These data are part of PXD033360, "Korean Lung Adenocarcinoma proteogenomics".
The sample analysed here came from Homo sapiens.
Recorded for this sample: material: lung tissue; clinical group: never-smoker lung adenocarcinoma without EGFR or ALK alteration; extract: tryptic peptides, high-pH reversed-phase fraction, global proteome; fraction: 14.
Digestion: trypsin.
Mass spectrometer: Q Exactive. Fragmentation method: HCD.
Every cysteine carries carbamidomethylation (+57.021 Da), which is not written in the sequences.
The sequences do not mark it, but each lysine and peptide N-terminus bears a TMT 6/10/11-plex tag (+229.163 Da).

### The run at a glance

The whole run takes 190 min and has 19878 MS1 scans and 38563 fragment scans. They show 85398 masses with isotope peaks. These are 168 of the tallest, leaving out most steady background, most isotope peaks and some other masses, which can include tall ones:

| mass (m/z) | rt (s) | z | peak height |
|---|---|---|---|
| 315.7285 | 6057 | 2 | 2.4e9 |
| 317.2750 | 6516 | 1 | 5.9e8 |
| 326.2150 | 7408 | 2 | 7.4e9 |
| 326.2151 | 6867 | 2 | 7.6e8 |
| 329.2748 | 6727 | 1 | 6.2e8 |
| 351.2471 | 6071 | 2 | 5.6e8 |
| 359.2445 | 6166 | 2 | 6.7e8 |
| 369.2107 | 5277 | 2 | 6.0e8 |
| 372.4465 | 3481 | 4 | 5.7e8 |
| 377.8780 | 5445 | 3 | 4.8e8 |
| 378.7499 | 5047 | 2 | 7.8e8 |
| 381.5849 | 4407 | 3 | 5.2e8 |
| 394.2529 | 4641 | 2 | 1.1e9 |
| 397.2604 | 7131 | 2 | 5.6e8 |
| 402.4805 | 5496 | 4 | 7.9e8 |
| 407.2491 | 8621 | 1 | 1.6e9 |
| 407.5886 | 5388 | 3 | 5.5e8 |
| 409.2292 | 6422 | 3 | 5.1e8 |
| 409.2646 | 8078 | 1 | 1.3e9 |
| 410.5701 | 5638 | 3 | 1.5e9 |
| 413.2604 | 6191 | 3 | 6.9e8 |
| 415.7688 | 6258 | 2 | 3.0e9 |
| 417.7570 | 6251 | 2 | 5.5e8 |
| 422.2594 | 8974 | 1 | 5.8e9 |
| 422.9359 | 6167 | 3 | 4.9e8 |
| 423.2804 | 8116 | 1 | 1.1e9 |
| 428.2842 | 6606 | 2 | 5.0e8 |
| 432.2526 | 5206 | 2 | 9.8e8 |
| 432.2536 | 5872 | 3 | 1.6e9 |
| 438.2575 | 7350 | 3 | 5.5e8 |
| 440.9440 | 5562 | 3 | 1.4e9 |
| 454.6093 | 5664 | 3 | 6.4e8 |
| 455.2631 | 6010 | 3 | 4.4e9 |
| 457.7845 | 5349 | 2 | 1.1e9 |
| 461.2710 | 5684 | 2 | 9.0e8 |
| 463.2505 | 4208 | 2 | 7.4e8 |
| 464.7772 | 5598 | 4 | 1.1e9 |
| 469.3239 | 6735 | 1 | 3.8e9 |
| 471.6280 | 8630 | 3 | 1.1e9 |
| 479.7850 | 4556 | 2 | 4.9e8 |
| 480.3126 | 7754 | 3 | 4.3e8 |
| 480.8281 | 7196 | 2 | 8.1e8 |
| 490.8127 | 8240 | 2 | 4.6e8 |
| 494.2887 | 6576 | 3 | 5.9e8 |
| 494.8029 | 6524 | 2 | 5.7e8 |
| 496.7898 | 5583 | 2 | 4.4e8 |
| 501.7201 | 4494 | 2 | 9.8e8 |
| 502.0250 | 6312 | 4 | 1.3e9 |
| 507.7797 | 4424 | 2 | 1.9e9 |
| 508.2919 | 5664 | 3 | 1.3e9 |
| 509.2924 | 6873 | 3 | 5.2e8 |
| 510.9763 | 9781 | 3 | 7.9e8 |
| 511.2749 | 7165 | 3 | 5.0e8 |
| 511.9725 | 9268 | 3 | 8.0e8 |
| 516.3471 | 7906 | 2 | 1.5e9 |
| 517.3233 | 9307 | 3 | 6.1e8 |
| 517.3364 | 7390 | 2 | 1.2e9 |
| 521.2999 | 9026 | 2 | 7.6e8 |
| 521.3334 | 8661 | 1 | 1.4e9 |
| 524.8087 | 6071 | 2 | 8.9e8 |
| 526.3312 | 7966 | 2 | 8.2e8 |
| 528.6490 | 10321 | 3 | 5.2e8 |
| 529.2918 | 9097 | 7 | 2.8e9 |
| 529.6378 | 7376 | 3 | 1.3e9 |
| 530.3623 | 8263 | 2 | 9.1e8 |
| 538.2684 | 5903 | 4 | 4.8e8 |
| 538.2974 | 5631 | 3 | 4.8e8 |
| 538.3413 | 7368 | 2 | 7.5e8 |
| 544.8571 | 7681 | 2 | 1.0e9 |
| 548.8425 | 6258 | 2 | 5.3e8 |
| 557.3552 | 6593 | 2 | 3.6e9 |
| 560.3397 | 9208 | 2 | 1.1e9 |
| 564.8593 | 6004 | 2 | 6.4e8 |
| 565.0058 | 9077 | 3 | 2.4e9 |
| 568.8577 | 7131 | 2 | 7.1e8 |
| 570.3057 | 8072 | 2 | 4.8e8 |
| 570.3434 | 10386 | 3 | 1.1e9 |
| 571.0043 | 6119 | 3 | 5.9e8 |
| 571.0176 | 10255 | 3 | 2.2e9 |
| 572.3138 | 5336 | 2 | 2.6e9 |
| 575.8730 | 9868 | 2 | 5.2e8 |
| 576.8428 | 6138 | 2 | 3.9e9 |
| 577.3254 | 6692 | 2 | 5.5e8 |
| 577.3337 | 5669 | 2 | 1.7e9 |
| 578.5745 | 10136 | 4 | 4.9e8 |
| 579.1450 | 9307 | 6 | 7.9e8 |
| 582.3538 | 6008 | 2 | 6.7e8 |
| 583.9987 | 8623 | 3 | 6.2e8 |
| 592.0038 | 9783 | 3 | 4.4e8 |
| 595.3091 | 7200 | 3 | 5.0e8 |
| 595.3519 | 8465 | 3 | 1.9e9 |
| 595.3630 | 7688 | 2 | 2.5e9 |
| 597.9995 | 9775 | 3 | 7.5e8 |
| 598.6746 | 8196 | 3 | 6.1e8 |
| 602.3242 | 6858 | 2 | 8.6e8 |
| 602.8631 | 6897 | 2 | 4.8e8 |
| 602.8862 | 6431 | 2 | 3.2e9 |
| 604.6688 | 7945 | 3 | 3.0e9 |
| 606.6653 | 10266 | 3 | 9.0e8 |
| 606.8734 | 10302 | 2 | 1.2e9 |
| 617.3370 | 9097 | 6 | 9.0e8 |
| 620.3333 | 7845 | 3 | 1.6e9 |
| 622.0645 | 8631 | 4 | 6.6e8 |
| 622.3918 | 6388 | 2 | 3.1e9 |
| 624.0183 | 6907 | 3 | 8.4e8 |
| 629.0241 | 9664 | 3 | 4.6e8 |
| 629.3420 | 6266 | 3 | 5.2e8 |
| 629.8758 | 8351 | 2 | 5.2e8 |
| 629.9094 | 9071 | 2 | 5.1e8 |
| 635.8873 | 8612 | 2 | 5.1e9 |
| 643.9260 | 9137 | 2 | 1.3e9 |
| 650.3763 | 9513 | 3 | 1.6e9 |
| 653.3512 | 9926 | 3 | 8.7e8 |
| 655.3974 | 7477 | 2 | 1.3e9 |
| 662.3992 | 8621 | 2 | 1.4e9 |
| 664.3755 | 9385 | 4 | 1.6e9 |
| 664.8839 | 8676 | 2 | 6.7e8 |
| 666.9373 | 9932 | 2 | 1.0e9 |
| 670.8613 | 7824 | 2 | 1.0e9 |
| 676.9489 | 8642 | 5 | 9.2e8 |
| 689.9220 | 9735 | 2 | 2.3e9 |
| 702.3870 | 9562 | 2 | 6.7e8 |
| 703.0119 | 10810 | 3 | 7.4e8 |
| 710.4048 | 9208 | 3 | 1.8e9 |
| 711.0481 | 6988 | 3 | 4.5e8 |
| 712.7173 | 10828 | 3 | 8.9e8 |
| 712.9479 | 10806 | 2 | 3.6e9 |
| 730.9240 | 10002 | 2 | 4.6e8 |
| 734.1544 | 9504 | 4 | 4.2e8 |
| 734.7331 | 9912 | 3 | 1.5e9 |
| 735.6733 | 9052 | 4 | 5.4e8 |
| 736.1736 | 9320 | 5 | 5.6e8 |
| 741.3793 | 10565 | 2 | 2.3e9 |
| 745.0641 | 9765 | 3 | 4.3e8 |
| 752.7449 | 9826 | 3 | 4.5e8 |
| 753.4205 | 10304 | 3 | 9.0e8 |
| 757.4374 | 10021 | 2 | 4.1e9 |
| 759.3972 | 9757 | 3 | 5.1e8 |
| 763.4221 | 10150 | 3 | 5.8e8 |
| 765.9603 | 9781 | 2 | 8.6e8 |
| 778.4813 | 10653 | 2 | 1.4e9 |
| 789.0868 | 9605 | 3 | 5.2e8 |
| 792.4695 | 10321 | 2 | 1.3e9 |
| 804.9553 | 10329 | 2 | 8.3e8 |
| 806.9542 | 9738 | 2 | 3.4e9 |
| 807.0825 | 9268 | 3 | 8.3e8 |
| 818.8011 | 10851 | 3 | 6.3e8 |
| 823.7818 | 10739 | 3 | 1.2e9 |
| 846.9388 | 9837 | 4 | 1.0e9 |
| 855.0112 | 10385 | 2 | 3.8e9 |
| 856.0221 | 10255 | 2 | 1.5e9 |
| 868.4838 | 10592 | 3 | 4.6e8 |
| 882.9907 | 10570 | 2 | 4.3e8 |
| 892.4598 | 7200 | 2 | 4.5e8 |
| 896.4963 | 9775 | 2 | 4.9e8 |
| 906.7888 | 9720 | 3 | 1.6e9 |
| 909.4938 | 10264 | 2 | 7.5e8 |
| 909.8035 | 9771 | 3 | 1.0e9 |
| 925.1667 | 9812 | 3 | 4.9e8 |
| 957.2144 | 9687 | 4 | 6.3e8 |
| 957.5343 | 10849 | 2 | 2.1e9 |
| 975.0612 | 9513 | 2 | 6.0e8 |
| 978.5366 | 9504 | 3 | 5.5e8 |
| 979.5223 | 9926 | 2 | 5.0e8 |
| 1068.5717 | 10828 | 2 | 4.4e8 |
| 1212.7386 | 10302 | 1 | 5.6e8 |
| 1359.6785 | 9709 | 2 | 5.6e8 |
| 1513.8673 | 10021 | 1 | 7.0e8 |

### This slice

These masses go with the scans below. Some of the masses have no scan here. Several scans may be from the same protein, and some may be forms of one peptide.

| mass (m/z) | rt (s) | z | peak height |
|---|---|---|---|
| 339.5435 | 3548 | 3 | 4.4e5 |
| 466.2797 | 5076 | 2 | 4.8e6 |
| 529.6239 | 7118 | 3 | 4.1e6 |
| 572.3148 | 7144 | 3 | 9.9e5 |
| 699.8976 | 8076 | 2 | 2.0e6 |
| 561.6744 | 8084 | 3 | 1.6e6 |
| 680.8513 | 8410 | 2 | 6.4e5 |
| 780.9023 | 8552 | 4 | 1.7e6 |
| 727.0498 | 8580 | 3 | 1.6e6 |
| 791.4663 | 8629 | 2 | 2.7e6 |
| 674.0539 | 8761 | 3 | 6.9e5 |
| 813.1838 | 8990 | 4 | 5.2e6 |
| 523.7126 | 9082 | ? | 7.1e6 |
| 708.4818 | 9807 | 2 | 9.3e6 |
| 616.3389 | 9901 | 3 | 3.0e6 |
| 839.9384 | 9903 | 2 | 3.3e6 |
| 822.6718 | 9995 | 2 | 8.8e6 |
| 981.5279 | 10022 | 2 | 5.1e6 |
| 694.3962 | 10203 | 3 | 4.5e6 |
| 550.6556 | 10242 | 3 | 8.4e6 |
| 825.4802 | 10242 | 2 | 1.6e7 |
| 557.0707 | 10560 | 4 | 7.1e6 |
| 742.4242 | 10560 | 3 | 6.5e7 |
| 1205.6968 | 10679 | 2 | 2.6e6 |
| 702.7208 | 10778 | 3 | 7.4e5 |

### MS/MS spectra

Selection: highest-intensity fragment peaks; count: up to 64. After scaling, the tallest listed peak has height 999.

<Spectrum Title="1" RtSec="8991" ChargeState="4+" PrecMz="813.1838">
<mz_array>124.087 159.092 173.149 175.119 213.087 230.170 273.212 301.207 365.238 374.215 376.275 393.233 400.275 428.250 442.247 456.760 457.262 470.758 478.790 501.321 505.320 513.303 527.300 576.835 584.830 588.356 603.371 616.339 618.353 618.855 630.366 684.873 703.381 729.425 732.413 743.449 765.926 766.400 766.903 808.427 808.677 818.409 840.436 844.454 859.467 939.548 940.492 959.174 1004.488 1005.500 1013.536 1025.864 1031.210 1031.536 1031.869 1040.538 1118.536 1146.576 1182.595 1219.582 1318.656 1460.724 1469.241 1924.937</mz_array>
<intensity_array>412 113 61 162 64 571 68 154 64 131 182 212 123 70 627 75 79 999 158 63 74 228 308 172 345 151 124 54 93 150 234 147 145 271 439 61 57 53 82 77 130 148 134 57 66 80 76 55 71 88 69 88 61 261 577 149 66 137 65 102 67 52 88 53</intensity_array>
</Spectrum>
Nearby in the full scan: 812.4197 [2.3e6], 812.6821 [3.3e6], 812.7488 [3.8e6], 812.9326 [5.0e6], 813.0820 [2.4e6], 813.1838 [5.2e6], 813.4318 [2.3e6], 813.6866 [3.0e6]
Assigned peaks: 175.119 [y1], 374.215 [y3], 616.339 [y5], 729.425 [y6], 844.454 [y7], 765.926 [y11 2+], 940.492 [y13 2+], 1040.538 [y15 2+], 1146.576 [y17 2+], 301.207 [b1], 400.275 [b2], 501.321 [b3], 630.366 [b4], 743.449 [b5], 478.790 [b7 2+], 584.830 [b9 2+], 684.873 [b11 2+], 766.400 [b12 2+], 840.436 [b18 3+], 1031.536 [y15-H2O 2+], 939.548 [b7-NH3], 273.212 [a1], 808.427 [precursor-NH3 4+], 159.092 [W immonium], 230.170 [intact tag], 766.903 [b12 2+ iso1], 808.677 [precursor-NH3 4+ iso1]
Match: AVTELGRPDAEYWNSQKDILEQAR with an M+2 precursor, probability 0.99
Protein: HLA class II histocompatibility antigen, DRB1 beta chain (HLA-DRB1, P01911)

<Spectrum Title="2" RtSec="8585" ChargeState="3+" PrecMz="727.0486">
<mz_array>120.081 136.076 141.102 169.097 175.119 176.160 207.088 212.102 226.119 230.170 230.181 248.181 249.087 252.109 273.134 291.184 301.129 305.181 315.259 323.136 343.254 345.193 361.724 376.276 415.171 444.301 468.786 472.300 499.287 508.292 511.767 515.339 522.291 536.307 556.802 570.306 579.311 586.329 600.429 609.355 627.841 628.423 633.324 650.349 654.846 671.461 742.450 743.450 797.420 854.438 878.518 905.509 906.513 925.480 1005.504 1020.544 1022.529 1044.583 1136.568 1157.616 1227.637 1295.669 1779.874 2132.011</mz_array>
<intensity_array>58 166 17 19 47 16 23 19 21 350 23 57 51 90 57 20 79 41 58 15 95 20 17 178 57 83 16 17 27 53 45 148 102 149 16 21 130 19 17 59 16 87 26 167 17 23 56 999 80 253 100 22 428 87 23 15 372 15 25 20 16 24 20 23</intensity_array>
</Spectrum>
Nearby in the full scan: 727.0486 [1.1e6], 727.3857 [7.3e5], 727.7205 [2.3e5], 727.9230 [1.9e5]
Assigned peaks: 376.276 [y1], 536.307 [y2], 650.349 [y3], 797.420 [y4], 854.438 [y5], 925.480 [y6], 1022.529 [y7], 511.767 [y7 2+], 1136.568 [y8], 343.254 [b1], 444.301 [b2], 515.339 [b3], 628.423 [b4], 743.450 [b5], 906.513 [b6], 522.291 [b7 2+], 1157.616 [b8], 579.311 [b8 2+], 627.841 [b9 2+], 633.324 [y3-NH3], 1005.504 [y7-NH3], 570.306 [b8-H2O 2+], 654.846 [b10-NH3 2+], 315.259 [a1], 600.429 [a4], 878.518 [a6], 141.102 [PA-CO internal], 169.097 [PA internal], 212.102 [NP internal], 226.119 [PAG internal], 252.109 [HN internal], 273.134 [YH-CO internal], 301.129 [YH internal], 415.171 [YHN internal], 120.081 [F immonium], 136.076 [Y immonium], 230.170 [intact tag]
Match: LTALDYHNPAGFNCK, probability 0.99
Protein: RNA transcription, translation and transport factor protein (RTRAF, Q9Y224)

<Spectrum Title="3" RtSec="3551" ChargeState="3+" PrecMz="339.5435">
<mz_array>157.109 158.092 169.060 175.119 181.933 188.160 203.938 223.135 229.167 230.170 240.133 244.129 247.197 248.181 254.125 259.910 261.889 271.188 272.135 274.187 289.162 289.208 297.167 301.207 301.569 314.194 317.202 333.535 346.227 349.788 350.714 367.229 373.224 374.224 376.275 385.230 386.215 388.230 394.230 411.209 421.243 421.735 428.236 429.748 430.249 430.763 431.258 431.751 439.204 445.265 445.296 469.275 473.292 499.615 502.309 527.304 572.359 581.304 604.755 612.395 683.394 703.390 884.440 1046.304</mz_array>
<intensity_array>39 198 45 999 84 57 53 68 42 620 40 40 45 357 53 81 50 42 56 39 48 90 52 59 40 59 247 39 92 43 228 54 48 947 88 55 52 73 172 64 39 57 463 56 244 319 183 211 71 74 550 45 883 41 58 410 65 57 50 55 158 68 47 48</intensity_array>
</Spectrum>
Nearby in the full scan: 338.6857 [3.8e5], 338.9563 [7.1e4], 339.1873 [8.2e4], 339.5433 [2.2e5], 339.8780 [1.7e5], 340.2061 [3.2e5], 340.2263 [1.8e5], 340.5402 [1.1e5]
Assigned peaks: 175.119 [y1], 445.265 [y3], 223.135 [y3 2+], 350.714 [y6 2+], 317.202 [b1], 374.224 [b2], 473.292 [b3], 572.359 [b4], 157.109 [y1-H2O], 158.092 [y1-NH3], 314.194 [y2-NH3], 428.236 [y3-NH3], 527.304 [y4-NH3], 683.394 [y6-NH3], 289.208 [a1], 346.227 [a2], 445.296 [a3], 230.170 [intact tag]
Match: SGVVNRR, probability 0.90
Protein: Tight junction protein 1 (TJP1, Q07157)

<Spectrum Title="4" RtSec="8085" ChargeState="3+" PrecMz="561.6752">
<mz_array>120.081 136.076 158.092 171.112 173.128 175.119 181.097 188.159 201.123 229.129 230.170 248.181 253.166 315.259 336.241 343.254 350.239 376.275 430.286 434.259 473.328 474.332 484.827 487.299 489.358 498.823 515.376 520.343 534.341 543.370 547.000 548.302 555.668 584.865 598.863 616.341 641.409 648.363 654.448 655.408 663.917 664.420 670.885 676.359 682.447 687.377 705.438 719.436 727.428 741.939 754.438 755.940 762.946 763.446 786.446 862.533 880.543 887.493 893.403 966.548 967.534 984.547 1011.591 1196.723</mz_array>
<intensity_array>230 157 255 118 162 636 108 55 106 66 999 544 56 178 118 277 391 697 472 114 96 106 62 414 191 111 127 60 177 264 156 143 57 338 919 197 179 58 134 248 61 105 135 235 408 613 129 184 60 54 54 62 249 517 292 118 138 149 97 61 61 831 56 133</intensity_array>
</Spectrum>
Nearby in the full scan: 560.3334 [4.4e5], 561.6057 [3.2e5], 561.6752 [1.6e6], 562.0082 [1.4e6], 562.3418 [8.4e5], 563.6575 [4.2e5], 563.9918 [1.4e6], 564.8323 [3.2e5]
Assigned peaks: 175.119 [y1], 487.299 [y4], 616.341 [y5], 687.377 [y6], 786.446 [y7], 887.493 [y8], 984.547 [y9], 670.885 [y12 2+], 343.254 [b1], 430.286 [b2], 543.370 [b3], 350.239 [b4 2+], 498.823 [b7 2+], 534.341 [b8 2+], 1196.723 [b9], 598.863 [b9 2+], 655.408 [b10 2+], 719.436 [b11 2+], 158.092 [y1-NH3], 229.129 [y2-NH3], 682.447 [b4-NH3], 880.543 [b6-NH3], 315.259 [a1], 515.376 [a3], 555.668 [precursor-H2O 3+], 171.112 [VA internal], 173.128 [SL-CO internal], 201.123 [SL internal], 230.170 [intact tag]
Match: LSLRPTVAELQAR, probability 0.99
Protein: Phosphatase and actin regulator 2 (PHACTR2, O75167)

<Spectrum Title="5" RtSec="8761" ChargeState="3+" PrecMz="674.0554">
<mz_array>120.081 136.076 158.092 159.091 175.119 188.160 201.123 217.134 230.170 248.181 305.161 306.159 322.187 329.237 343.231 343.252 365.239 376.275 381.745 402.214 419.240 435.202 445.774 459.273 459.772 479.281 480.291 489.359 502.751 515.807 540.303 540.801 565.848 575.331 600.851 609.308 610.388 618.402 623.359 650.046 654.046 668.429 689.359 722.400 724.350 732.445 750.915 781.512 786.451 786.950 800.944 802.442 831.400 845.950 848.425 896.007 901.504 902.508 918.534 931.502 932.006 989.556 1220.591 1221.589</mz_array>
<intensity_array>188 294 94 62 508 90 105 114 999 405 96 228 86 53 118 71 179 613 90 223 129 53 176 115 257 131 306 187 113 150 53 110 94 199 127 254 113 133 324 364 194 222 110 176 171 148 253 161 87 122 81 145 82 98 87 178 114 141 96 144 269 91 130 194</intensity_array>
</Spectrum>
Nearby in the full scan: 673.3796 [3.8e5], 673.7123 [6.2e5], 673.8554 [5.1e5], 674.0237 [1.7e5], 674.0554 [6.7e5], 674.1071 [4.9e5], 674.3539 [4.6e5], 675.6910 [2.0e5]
Assigned peaks: 175.119 [y1], 322.187 [y2], 419.240 [y3], 575.331 [y5], 848.425 [y8], 1220.591 [y12], 329.237 [b1], 343.231 [b4 2+], 722.400 [b12 2+], 750.915 [b13 2+], 158.092 [y1-NH3], 305.161 [y2-NH3], 402.214 [y3-NH3], 831.400 [y8-NH3], 668.429 [b4-NH3], 781.512 [b5-NH3], 120.081 [F immonium], 230.170 [intact tag], 1221.589 [y12 iso1]
Match: VSIRLPSTSGSEGVPFR with an M+2 precursor, probability 0.90
Protein: Ephrin type-A receptor 2 (EPHA2, P29317)

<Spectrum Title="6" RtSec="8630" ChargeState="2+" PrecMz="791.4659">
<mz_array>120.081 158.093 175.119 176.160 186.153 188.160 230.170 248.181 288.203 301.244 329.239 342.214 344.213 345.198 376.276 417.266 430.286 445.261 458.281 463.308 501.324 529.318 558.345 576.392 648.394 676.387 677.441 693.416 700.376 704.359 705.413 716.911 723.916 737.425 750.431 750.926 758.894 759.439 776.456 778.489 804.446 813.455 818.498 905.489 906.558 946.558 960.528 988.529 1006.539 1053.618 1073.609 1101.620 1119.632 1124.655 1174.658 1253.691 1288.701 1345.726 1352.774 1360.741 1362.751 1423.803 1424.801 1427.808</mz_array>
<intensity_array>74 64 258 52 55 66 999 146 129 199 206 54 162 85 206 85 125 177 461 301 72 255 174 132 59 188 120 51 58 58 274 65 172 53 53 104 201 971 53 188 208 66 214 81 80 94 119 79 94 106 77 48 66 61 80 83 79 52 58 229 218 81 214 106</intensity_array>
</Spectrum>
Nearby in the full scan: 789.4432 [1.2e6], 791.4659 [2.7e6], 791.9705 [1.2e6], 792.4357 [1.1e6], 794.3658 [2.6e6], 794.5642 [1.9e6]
Assigned peaks: 376.276 [y1], 463.308 [y2], 576.392 [y3], 677.441 [y4], 778.489 [y5], 1053.618 [y7], 1124.655 [y8], 1253.691 [y9], 329.239 [b1], 458.281 [b2], 529.318 [b3], 676.387 [b4], 804.446 [b5], 905.489 [b6], 1006.539 [b7], 1119.632 [b8], 445.261 [y6-NH3 2+], 988.529 [b7-H2O], 1101.620 [b8-H2O], 301.244 [a1], 430.286 [a2], 501.324 [a3], 648.394 [a4], 776.456 [a5], 120.081 [F immonium], 230.170 [intact tag]
Match: VEAFQTTISK, probability 0.99
Protein: Proteasome activator complex subunit 2 (PSME2, Q9UL46)

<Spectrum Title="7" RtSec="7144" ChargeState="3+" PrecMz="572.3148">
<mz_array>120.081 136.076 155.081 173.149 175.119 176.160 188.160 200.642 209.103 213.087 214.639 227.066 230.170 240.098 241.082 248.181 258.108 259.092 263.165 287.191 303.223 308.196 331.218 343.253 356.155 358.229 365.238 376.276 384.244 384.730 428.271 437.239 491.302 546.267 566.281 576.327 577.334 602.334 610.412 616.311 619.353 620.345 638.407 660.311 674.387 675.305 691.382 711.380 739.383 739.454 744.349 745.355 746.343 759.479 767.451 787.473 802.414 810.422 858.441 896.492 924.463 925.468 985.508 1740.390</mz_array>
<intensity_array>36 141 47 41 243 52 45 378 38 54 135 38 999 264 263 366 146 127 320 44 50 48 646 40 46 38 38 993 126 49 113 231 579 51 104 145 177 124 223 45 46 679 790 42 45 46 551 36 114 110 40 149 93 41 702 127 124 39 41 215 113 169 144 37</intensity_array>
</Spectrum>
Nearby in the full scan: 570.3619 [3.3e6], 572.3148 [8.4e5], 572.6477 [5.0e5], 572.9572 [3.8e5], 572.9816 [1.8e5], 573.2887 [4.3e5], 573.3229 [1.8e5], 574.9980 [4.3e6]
Assigned peaks: 376.276 [y1], 491.302 [y2], 620.345 [y3], 691.382 [y4], 331.218 [b1], 428.271 [b2], 638.407 [b4], 767.451 [b5], 896.492 [b6], 602.334 [y3-H2O], 802.414 [y5-NH3], 303.223 [a1], 610.412 [a4], 739.454 [a5], 240.098 [EQ-H2O internal], 241.082 [EE-H2O internal], 258.108 [EQ internal], 259.092 [EE internal], 308.196 [PPL internal], 437.239 [PPLE internal], 566.281 [PPLEE internal], 230.170 [intact tag]
Match: TPPLEEQAEDK, probability 0.99
Protein: Phosphatase and actin regulator 2 (PHACTR2, O75167)

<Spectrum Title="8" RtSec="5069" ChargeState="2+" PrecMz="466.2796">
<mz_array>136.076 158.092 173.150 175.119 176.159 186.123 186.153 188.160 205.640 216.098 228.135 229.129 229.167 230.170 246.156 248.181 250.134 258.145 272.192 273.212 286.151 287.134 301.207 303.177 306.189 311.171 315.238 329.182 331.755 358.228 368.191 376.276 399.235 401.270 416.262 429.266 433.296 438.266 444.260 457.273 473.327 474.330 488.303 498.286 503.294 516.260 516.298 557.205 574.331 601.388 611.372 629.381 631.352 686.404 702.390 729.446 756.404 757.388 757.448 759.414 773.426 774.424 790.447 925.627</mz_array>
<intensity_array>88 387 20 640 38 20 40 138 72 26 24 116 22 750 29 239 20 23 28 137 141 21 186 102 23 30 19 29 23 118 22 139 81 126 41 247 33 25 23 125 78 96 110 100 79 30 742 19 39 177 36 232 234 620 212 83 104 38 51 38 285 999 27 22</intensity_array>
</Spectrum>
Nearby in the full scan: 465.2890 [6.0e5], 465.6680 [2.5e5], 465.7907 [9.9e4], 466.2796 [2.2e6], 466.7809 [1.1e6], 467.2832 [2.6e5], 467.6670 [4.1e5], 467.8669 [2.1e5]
Assigned peaks: 175.119 [y1], 246.156 [y2], 303.177 [y3], 416.262 [y4], 503.294 [y5], 574.331 [y6], 631.352 [y7], 301.207 [b1], 358.228 [b2], 429.266 [b3], 516.298 [b4], 629.381 [b5], 686.404 [b6], 158.092 [y1-NH3], 229.129 [y2-NH3], 286.151 [y3-NH3], 399.235 [y4-NH3], 498.286 [b4-H2O], 611.372 [b5-H2O], 273.212 [a1], 401.270 [a3], 488.303 [a4], 601.388 [a5], 457.273 [precursor-H2O 2+], 216.098 [GAS internal], 258.145 [SLG internal], 329.182 [GASL internal], 230.170 [intact tag]
Match: AGASLGAR, probability 0.99
Protein: NADH dehydrogenase [ubiquinone] 1 alpha subcomplex subunit 4-like 2 (NDUFA4L2, Q9NRX3)

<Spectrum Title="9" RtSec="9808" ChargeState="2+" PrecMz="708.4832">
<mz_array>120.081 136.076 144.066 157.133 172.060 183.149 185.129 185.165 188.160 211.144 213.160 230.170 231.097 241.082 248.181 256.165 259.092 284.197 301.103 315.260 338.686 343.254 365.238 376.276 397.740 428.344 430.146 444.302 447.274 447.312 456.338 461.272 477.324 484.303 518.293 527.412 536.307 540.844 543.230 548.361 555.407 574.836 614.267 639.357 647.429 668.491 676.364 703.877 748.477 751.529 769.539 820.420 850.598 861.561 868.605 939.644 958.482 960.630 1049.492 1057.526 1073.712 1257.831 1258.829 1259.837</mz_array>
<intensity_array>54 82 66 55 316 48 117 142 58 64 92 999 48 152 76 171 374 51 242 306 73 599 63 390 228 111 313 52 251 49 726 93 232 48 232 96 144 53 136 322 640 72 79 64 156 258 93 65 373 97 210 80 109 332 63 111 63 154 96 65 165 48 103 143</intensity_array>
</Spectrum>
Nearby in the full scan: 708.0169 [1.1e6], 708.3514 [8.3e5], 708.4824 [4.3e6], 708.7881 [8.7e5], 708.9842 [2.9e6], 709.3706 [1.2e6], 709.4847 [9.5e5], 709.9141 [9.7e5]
Assigned peaks: 376.276 [y1], 477.324 [y2], 548.361 [y3], 647.429 [y4], 748.477 [y5], 861.561 [y6], 960.630 [y7], 1073.712 [y8], 343.254 [b1], 456.338 [b2], 555.407 [b3], 668.491 [b4], 769.539 [b5], 868.605 [b6], 939.644 [b7], 751.529 [b5-H2O], 850.598 [b6-H2O], 315.260 [a1], 428.344 [a2], 527.412 [a3], 185.165 [LV-CO internal], 213.160 [LV internal], 230.170 [intact tag]
Match: LLVITVATK, probability 0.50; LLVLTVATK, probability 0.50
The sequence fits with Ile and with Leu.
Protein: Procollagen-lysine,2-oxoglutarate 5-dioxygenase 1 (PLOD1, Q02809) (or a close relative)

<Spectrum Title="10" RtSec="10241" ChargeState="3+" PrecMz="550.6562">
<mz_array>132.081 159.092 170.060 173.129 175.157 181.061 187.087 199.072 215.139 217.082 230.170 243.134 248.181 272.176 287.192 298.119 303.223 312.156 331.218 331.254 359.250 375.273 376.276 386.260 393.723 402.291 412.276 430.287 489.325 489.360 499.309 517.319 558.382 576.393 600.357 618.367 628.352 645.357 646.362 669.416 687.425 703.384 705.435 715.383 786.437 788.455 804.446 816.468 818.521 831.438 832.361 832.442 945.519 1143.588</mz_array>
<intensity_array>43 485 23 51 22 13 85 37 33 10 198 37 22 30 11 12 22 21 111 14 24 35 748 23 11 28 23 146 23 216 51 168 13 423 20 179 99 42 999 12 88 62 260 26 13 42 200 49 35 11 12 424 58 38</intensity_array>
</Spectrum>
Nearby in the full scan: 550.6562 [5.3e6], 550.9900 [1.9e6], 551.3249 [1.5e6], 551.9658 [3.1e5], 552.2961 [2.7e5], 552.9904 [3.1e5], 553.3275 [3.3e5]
Assigned peaks: 376.276 [y1], 489.360 [y2], 576.393 [y3], 705.435 [y4], 818.521 [y5], 331.218 [b1], 430.287 [b2], 517.319 [b3], 646.362 [b4], 832.442 [b5], 945.519 [b6], 359.250 [y1-NH3], 558.382 [y3-H2O], 687.425 [y4-H2O], 412.276 [b2-H2O], 499.309 [b3-H2O], 628.352 [b4-H2O], 1143.588 [b8-H2O], 303.223 [a1], 402.291 [a2], 489.325 [a3], 618.367 [a4], 804.446 [a5], 199.072 [SE-H2O internal], 215.139 [LE-CO internal], 217.082 [SE internal], 243.134 [LE internal], 159.092 [W immonium], 230.170 [intact tag]
Match: TVSEWLESIK, probability 0.99
Protein: Ephrin type-A receptor 2 (EPHA2, P29317)

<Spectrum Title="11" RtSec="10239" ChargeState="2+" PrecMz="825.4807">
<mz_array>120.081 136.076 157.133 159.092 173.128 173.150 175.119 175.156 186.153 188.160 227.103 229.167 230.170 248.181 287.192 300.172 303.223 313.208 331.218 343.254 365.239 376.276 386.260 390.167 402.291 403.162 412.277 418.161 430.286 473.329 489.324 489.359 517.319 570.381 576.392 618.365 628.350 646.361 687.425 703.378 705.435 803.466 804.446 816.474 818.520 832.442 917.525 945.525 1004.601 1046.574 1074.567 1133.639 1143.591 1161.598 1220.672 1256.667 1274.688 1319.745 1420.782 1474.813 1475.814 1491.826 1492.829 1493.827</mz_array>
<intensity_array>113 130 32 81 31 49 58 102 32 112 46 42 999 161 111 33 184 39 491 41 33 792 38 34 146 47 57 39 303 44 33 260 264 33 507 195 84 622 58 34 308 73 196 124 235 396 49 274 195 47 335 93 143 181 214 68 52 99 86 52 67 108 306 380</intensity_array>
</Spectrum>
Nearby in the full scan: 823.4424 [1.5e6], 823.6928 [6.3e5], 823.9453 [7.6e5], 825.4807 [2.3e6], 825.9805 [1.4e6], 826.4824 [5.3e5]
The same neutral mass as scan 10, at another charge and at about the same time. The peaks in common include scan 10's b4, b5, b6, y1, y2, y3, y4 and y5.
Assigned peaks: 376.276 [y1], 489.359 [y2], 576.392 [y3], 705.435 [y4], 818.520 [y5], 1004.601 [y6], 1133.639 [y7], 1220.672 [y8], 1319.745 [y9], 331.218 [b1], 430.286 [b2], 517.319 [b3], 646.361 [b4], 832.442 [b5], 945.525 [b6], 1074.567 [b7], 1161.598 [b8], 1274.688 [b9], 687.425 [y4-H2O], 412.277 [b2-H2O], 628.350 [b4-H2O], 1143.591 [b8-H2O], 1256.667 [b9-H2O], 303.223 [a1], 402.291 [a2], 489.324 [a3], 618.365 [a4], 804.446 [a5], 917.525 [a6], 1046.574 [a7], 816.474 [precursor-H2O 2+], 300.172 [WL internal], 403.162 [SEW internal], 159.092 [W immonium], 230.170 [intact tag]
Match: TVSEWLESIK, probability 0.99
Protein: Ephrin type-A receptor 2 (EPHA2, P29317)

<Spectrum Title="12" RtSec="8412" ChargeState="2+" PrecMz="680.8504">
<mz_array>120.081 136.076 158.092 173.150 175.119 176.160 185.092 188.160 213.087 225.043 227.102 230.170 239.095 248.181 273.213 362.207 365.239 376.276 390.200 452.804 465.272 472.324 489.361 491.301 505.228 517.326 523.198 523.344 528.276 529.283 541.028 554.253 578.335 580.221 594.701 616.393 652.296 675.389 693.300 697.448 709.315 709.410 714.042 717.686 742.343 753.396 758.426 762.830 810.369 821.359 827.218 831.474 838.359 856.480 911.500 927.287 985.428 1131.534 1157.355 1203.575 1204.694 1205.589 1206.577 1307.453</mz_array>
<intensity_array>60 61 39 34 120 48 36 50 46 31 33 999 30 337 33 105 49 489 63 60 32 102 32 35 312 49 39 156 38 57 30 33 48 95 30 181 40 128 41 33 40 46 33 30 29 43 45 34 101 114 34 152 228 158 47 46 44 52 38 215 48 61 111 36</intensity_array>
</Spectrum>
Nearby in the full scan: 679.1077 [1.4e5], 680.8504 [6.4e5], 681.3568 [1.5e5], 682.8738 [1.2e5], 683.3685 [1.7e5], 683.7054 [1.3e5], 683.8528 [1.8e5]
Assigned peaks: 376.276 [y1], 523.344 [y2], 709.410 [y4], 856.480 [y5], 390.200 [b1], 505.228 [b2], 652.296 [b3], 709.315 [b4], 838.359 [b5], 985.428 [b6], 362.207 [a1], 810.369 [a5], 120.081 [F immonium], 230.170 [intact tag]
Match: CDFGEFK, probability 0.99
Protein: Diacylglycerol kinase epsilon (DGKE, P52429)

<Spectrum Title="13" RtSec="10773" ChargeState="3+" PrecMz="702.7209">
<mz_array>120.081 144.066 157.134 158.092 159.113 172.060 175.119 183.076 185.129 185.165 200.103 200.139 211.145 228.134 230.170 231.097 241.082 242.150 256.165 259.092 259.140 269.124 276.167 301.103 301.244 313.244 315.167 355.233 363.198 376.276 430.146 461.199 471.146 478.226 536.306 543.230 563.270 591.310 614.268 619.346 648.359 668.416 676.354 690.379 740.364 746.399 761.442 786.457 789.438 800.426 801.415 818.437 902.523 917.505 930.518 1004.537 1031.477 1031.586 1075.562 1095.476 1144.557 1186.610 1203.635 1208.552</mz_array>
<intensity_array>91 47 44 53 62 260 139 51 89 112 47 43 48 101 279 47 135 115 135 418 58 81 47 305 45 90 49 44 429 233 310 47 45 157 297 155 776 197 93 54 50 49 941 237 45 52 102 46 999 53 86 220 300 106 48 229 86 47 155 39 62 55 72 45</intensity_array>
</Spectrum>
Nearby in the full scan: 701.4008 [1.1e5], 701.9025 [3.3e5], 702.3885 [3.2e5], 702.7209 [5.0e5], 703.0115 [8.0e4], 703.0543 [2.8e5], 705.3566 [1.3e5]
Assigned peaks: 175.119 [y1], 276.167 [y2], 363.198 [y3], 478.226 [y4], 591.310 [y5], 690.379 [y6], 818.437 [y7], 917.505 [y8], 1004.537 [y9], 1203.635 [y11], 563.270 [b3], 676.354 [b4], 789.438 [b5], 902.523 [b6], 158.092 [y1-NH3], 259.140 [y2-NH3], 461.199 [y4-NH3], 800.426 [y7-H2O], 801.415 [y7-NH3], 1186.610 [y11-NH3], 648.359 [a4], 761.442 [a5], 200.103 [QA internal], 200.139 [VQ-CO internal], 228.134 [VQ internal], 242.150 [LQ internal], 315.167 [SVQ internal], 355.233 [LLQ internal], 230.170 [intact tag]
Match: MSDILLQASVQVIDSTR with an M+1 precursor, probability 0.99
Protein: Transmembrane protease serine 4 (TMPRSS4, Q9NRS4)

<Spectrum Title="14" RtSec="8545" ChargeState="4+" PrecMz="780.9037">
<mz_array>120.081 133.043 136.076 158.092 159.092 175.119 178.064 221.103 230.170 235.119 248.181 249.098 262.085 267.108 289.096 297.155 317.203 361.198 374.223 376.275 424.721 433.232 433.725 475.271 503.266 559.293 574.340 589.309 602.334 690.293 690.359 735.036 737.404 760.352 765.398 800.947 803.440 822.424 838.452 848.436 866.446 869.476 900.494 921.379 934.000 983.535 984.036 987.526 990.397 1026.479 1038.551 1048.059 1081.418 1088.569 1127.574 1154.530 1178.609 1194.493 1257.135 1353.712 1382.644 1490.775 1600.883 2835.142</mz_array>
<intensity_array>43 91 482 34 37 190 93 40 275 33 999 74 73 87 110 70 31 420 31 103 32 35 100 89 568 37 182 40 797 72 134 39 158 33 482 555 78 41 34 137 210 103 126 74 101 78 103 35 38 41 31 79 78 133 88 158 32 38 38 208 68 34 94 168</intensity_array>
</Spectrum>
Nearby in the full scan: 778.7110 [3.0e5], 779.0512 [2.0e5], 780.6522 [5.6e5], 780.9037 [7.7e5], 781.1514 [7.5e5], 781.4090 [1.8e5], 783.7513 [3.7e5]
Assigned peaks: 175.119 [y1], 317.203 [b1], 374.223 [b2], 503.266 [b3], 602.334 [b4], 765.398 [b5], 866.446 [b6], 1026.479 [b7], 1154.530 [b8], 1382.644 [b10], 760.352 [b11 2+], 158.092 [y1-NH3], 848.436 [b6-H2O], 475.271 [a3], 574.340 [a4], 737.404 [a5], 838.452 [a6], 133.043 [C(cam) immonium], 136.076 [Y immonium], 159.092 [W immonium], 230.170 [intact tag]
Match: SGEVYTCQVEHPSVTSPLTVEWRAR with an M+3 precursor, probability 0.90
Protein: HLA class II histocompatibility antigen, DRB1 beta chain (HLA-DRB1, P01911)

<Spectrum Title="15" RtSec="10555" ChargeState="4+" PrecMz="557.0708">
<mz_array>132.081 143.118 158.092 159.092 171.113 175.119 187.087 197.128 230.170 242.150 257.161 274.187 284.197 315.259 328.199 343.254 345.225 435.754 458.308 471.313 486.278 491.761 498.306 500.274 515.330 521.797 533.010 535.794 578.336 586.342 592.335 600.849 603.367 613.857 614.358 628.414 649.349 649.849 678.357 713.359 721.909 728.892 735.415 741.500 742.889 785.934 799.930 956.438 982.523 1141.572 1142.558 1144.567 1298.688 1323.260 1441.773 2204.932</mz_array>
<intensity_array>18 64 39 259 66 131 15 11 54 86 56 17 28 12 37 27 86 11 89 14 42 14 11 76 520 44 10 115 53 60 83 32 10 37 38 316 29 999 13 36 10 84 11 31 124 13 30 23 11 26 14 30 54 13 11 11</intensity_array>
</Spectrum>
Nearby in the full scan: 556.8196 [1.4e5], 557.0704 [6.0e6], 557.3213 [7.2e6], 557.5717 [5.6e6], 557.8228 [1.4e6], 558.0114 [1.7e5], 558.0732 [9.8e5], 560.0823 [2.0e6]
Assigned peaks: 175.119 [y1], 274.187 [y2], 345.225 [y3], 458.308 [y4], 515.330 [y5], 628.414 [y6], 741.500 [y7], 343.254 [b1], 471.313 [b2], 586.342 [b3], 435.754 [b5 2+], 500.274 [b6 2+], 535.794 [b7 2+], 592.335 [b8 2+], 1298.688 [b9], 649.849 [b9 2+], 742.889 [b10 2+], 158.092 [y1-NH3], 257.161 [y2-NH3], 328.199 [y3-NH3], 498.306 [y5-NH3], 982.523 [b6-NH3], 491.761 [b6-NH3 2+], 315.259 [a1], 143.118 [LG-CO internal], 171.113 [LG internal], 242.150 [GLA internal], 284.197 [LLG internal], 159.092 [W immonium], 230.170 [intact tag]
Match: IQDRQEAIDWLLGLAVR, probability 0.99
Protein: RNA transcription, translation and transport factor protein (RTRAF, Q9Y224)

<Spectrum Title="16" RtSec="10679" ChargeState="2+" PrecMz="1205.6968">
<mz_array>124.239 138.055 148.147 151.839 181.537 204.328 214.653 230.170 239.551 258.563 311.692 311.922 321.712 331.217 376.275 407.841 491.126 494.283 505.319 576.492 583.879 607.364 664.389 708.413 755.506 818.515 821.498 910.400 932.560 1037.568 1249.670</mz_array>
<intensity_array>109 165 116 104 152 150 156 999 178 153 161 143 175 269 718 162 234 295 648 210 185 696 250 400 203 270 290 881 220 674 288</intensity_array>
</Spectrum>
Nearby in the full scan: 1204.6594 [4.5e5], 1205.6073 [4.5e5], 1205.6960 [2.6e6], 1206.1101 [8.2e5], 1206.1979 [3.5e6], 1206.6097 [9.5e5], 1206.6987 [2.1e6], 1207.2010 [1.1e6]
Assigned peaks: 376.275 [y1], 505.319 [y2], 818.515 [y5], 932.560 [y6], 331.217 [b1], 494.283 [b2], 607.364 [b3], 708.413 [b4], 821.498 [b5], 1037.568 [b7], 230.170 [intact tag]
Match: TYLTITDTQLVNSLLEK, probability 0.99
Protein: RRP12-like protein (RRP12, Q5JTH9)

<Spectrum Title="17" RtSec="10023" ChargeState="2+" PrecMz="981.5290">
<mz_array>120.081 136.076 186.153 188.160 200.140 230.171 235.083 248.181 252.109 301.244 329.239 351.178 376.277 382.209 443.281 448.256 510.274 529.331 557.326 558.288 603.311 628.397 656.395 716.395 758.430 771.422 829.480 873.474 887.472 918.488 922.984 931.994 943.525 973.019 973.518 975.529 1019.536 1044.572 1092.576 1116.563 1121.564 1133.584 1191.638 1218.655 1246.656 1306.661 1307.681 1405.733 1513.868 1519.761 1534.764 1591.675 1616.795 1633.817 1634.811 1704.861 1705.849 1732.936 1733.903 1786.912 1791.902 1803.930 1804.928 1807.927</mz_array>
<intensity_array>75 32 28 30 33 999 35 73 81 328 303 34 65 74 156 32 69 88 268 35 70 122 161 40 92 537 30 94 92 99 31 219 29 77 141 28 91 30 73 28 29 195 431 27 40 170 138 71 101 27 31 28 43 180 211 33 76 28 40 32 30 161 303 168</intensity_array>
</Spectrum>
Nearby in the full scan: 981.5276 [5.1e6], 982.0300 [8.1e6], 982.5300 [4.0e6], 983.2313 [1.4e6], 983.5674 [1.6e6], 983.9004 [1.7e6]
Assigned peaks: 603.311 [y5], 716.395 [y6], 829.480 [y7], 943.525 [y8], 1044.572 [y9], 1191.638 [y10], 1306.661 [y11], 1405.733 [y12], 1519.761 [y13], 1633.817 [y14], 329.239 [b1], 443.281 [b2], 557.326 [b3], 656.395 [b4], 771.422 [b5], 918.488 [b6], 1019.536 [b7], 1133.584 [b8], 1246.656 [b9], 758.430 [b11 2+], 887.472 [b13 2+], 922.984 [b14 2+], 1616.795 [y14-NH3], 1116.563 [b8-NH3], 301.244 [a1], 529.331 [a3], 628.397 [a4], 973.019 [precursor-NH3 2+], 120.081 [F immonium], 230.171 [intact tag], 973.518 [precursor-NH3 2+ iso1], 1634.811 [y14 iso1]
Match: VNNVDFTNIIREEAV, probability 0.99
Protein: Tight junction protein 1 (TJP1, Q07157)

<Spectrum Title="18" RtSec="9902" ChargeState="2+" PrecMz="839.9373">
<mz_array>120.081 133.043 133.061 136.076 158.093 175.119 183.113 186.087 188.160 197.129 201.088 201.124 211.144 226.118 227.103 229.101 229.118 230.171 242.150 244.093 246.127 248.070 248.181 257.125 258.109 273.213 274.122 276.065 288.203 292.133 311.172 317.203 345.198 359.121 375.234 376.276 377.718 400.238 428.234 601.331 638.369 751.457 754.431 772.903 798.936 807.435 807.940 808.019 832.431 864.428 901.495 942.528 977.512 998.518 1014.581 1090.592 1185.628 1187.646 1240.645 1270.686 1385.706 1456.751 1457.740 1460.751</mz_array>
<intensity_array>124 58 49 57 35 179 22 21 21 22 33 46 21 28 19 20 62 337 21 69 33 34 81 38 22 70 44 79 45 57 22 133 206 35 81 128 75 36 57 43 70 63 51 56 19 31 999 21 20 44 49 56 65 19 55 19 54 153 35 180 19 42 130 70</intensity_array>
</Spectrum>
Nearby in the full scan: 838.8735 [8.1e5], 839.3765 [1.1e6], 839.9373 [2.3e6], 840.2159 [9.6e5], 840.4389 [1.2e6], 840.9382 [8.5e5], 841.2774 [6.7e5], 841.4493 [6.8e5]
Assigned peaks: 175.119 [y1], 288.203 [y2], 375.234 [y3], 864.428 [y7], 977.512 [y8], 1090.592 [y9], 1187.646 [y10], 345.198 [b1], 158.093 [y1-NH3], 1270.686 [y11-CH4SO], 428.234 [b2-CH4SO], 638.369 [b4-CH4SO], 751.457 [b5-CH4SO], 998.518 [b7-CH4SO], 1240.645 [b9-CH4SO], 317.203 [a1], 807.940 [precursor-CH4SO 2+], 133.043 [C(cam) immonium], 230.171 [intact tag]
Match: DM(ox)PLLSCLESLR, probability 0.99
Protein: Protein diaphanous homolog 1 (DIAPH1, O60610)

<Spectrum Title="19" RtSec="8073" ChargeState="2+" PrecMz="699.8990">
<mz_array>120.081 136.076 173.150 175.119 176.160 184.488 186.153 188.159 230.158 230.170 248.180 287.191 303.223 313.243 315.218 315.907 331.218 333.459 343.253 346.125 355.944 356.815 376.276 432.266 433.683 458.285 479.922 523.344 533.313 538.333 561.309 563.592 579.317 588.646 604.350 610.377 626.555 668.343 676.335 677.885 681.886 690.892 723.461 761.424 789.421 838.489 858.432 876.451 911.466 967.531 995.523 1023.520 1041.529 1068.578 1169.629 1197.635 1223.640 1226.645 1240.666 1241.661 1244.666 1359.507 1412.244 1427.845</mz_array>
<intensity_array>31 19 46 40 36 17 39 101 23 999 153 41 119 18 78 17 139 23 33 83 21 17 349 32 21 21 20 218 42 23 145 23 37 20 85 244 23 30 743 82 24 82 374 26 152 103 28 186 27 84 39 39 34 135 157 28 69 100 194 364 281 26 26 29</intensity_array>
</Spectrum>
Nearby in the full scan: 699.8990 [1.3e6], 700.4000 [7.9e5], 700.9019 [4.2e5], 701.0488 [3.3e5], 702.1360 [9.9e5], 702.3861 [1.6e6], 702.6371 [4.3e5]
Assigned peaks: 376.276 [y1], 523.344 [y2], 610.377 [y3], 723.461 [y4], 838.489 [y5], 967.531 [y6], 1068.578 [y7], 331.218 [b1], 432.266 [b2], 561.309 [b3], 676.335 [b4], 789.421 [b5], 876.451 [b6], 1023.520 [b7], 303.223 [a1], 533.313 [a3], 761.424 [a5], 995.523 [a7], 690.892 [precursor-H2O 2+], 346.125 [TED internal], 120.081 [F immonium], 230.170 [intact tag]
Match: TTEDLSFK, probability 0.99
Protein: Tyrosine-protein kinase Yes (YES1, P07947)

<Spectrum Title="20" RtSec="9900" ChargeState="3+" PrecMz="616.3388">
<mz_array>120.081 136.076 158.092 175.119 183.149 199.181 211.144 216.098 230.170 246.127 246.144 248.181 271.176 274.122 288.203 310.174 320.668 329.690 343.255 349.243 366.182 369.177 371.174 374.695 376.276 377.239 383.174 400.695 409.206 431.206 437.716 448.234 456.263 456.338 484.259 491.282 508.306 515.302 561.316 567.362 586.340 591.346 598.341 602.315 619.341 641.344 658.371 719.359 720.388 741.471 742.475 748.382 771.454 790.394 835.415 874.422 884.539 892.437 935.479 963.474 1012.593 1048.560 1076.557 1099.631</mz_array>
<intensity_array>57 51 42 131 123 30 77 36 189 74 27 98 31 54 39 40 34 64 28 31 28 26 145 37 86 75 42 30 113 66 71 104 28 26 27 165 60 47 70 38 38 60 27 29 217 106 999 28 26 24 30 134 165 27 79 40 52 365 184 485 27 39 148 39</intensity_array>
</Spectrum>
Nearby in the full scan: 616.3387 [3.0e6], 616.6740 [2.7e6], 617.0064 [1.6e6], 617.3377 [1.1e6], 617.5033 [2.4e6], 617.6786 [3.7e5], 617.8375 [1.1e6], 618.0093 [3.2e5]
Assigned peaks: 175.119 [y1], 288.203 [y2], 448.234 [y3], 561.316 [y4], 658.371 [y5], 329.690 [y5 2+], 771.454 [y6], 884.539 [y7], 1012.593 [y9], 1099.631 [y10], 377.239 [b1], 491.282 [b2], 619.341 [b3], 748.382 [b4], 835.415 [b5], 892.437 [b6], 963.474 [b7], 1076.557 [b8], 158.092 [y1-NH3], 271.176 [y2-NH3], 431.206 [y3-NH3], 641.344 [y5-NH3], 602.315 [b3-NH3], 874.422 [b6-H2O], 349.243 [a1], 591.346 [a3], 720.388 [a4], 935.479 [a7], 1048.560 [a8], 183.149 [IP-CO internal], 211.144 [IP internal], 216.098 [SGA internal], 246.127 [LC-CO internal], 274.122 [LC internal], 371.174 [PLC internal], 484.259 [IPLC internal], 120.081 [F immonium], 230.170 [intact tag]
Match: FNQESGALIPLCLR, probability 0.99
Protein: Suppressor of fused homolog (SUFU, Q9UMX1)

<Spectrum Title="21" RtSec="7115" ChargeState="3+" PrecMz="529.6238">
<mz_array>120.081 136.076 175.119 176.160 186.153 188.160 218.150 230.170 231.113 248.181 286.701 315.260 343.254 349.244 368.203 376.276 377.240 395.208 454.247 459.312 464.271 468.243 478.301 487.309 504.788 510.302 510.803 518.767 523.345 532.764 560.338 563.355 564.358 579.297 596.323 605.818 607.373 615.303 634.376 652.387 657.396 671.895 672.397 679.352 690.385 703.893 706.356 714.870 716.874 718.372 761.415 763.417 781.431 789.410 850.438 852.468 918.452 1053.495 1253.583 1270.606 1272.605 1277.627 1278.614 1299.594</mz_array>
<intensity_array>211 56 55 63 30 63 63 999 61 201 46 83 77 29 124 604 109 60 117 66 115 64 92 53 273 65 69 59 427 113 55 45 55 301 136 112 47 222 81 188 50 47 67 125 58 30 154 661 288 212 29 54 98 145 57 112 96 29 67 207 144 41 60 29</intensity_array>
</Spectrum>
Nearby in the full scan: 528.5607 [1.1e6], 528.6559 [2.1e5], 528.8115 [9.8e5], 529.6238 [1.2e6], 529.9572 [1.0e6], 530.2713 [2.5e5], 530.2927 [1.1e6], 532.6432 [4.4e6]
Assigned peaks: 376.276 [y1], 523.345 [y2], 652.387 [y3], 781.431 [y4], 852.468 [y5], 504.788 [y6 2+], 605.818 [y8 2+], 377.240 [b1], 464.271 [b2], 579.297 [b3], 368.203 [b4 2+], 468.243 [b6 2+], 532.764 [b7 2+], 634.376 [y3-H2O], 763.417 [y4-H2O], 718.372 [b4-NH3], 789.410 [b5-NH3], 395.208 [b5-NH3 2+], 918.452 [b6-NH3], 349.244 [a1], 120.081 [F immonium], 230.170 [intact tag]
Match: FSDRAEEFK, probability 0.99
Protein: Peroxiredoxin-1 (PRDX1, Q06830)

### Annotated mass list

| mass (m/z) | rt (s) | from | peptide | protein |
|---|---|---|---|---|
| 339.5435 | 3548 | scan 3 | SGVVNRR | TJP1 |
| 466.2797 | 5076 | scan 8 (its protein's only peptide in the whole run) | AGASLGAR | NDUFA4L2 (rests on one peptide) |
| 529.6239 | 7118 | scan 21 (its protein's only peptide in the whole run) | FSDRAEEFK | PRDX1 (rests on one peptide) |
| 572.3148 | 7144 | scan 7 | TPPLEEQAEDK | PHACTR2 |
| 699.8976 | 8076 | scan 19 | TTEDLSFK | YES1 |
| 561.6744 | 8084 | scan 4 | LSLRPTVAELQAR | PHACTR2 |
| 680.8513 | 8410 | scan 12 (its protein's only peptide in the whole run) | CDFGEFK | DGKE (rests on one peptide) |
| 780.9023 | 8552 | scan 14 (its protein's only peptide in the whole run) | SGEVYTCQVEHPSVTSPLTVEWRAR with an M+3 precursor | HLA-DRB1 (rests on one peptide) |
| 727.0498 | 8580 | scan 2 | LTALDYHNPAGFNCK | RTRAF |
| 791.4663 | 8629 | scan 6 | VEAFQTTISK | PSME2 |
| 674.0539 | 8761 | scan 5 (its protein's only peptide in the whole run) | VSIRLPSTSGSEGVPFR with an M+2 precursor | EPHA2 (rests on one peptide) |
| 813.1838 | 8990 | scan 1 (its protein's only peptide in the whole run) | AVTELGRPDAEYWNSQKDILEQAR with an M+2 precursor | HLA-DRB1 (rests on one peptide) |
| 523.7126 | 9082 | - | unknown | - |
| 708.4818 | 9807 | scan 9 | LLVITVATK (I or L uncertain) | PLOD1 (or a close relative) |
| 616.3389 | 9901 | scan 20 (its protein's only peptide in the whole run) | FNQESGALIPLCLR | SUFU (rests on one peptide) |
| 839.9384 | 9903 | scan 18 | DM(ox)PLLSCLESLR | DIAPH1 |
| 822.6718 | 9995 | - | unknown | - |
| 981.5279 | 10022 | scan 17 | VNNVDFTNIIREEAV | TJP1 |
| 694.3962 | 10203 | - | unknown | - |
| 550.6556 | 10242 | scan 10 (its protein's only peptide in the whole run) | TVSEWLESIK | EPHA2 (rests on one peptide) |
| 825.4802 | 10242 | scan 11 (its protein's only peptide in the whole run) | TVSEWLESIK | EPHA2 (rests on one peptide) |
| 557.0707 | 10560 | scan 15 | IQDRQEAIDWLLGLAVR | RTRAF |
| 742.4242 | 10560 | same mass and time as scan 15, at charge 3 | IQDRQEAIDWLLGLAVR | RTRAF |
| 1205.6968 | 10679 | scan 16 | TYLTITDTQLVNSLLEK | RRP12 |
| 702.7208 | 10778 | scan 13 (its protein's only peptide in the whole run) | MSDILLQASVQVIDSTR with an M+1 precursor | TMPRSS4 (rests on one peptide) |

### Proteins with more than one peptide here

- Scans 1 and 14: 2 peptides of HLA class II histocompatibility antigen, DRB1 beta chain (HLA-DRB1, P01911). These scans cover residues 78-101 and 196-220 of its 266 residues.
- Scans 2 and 15: 2 peptides of RNA transcription, translation and transport factor protein (RTRAF, Q9Y224). These scans cover residues 6-20 and 73-89 of its 244 residues.
- Scans 3 and 17: 2 peptides of Tight junction protein 1 (TJP1, Q07157). These scans cover residues 144-150 and 470-484 of its 1748 residues.
- Scans 4 and 7: 2 peptides of Phosphatase and actin regulator 2 (PHACTR2, O75167). These scans cover residues 129-139 and 559-571 of its 634 residues.
- Scans 5, 10 and 11: 2 peptides of Ephrin type-A receptor 2 (EPHA2, P29317). These scans cover residues 891-917 of its 976 residues.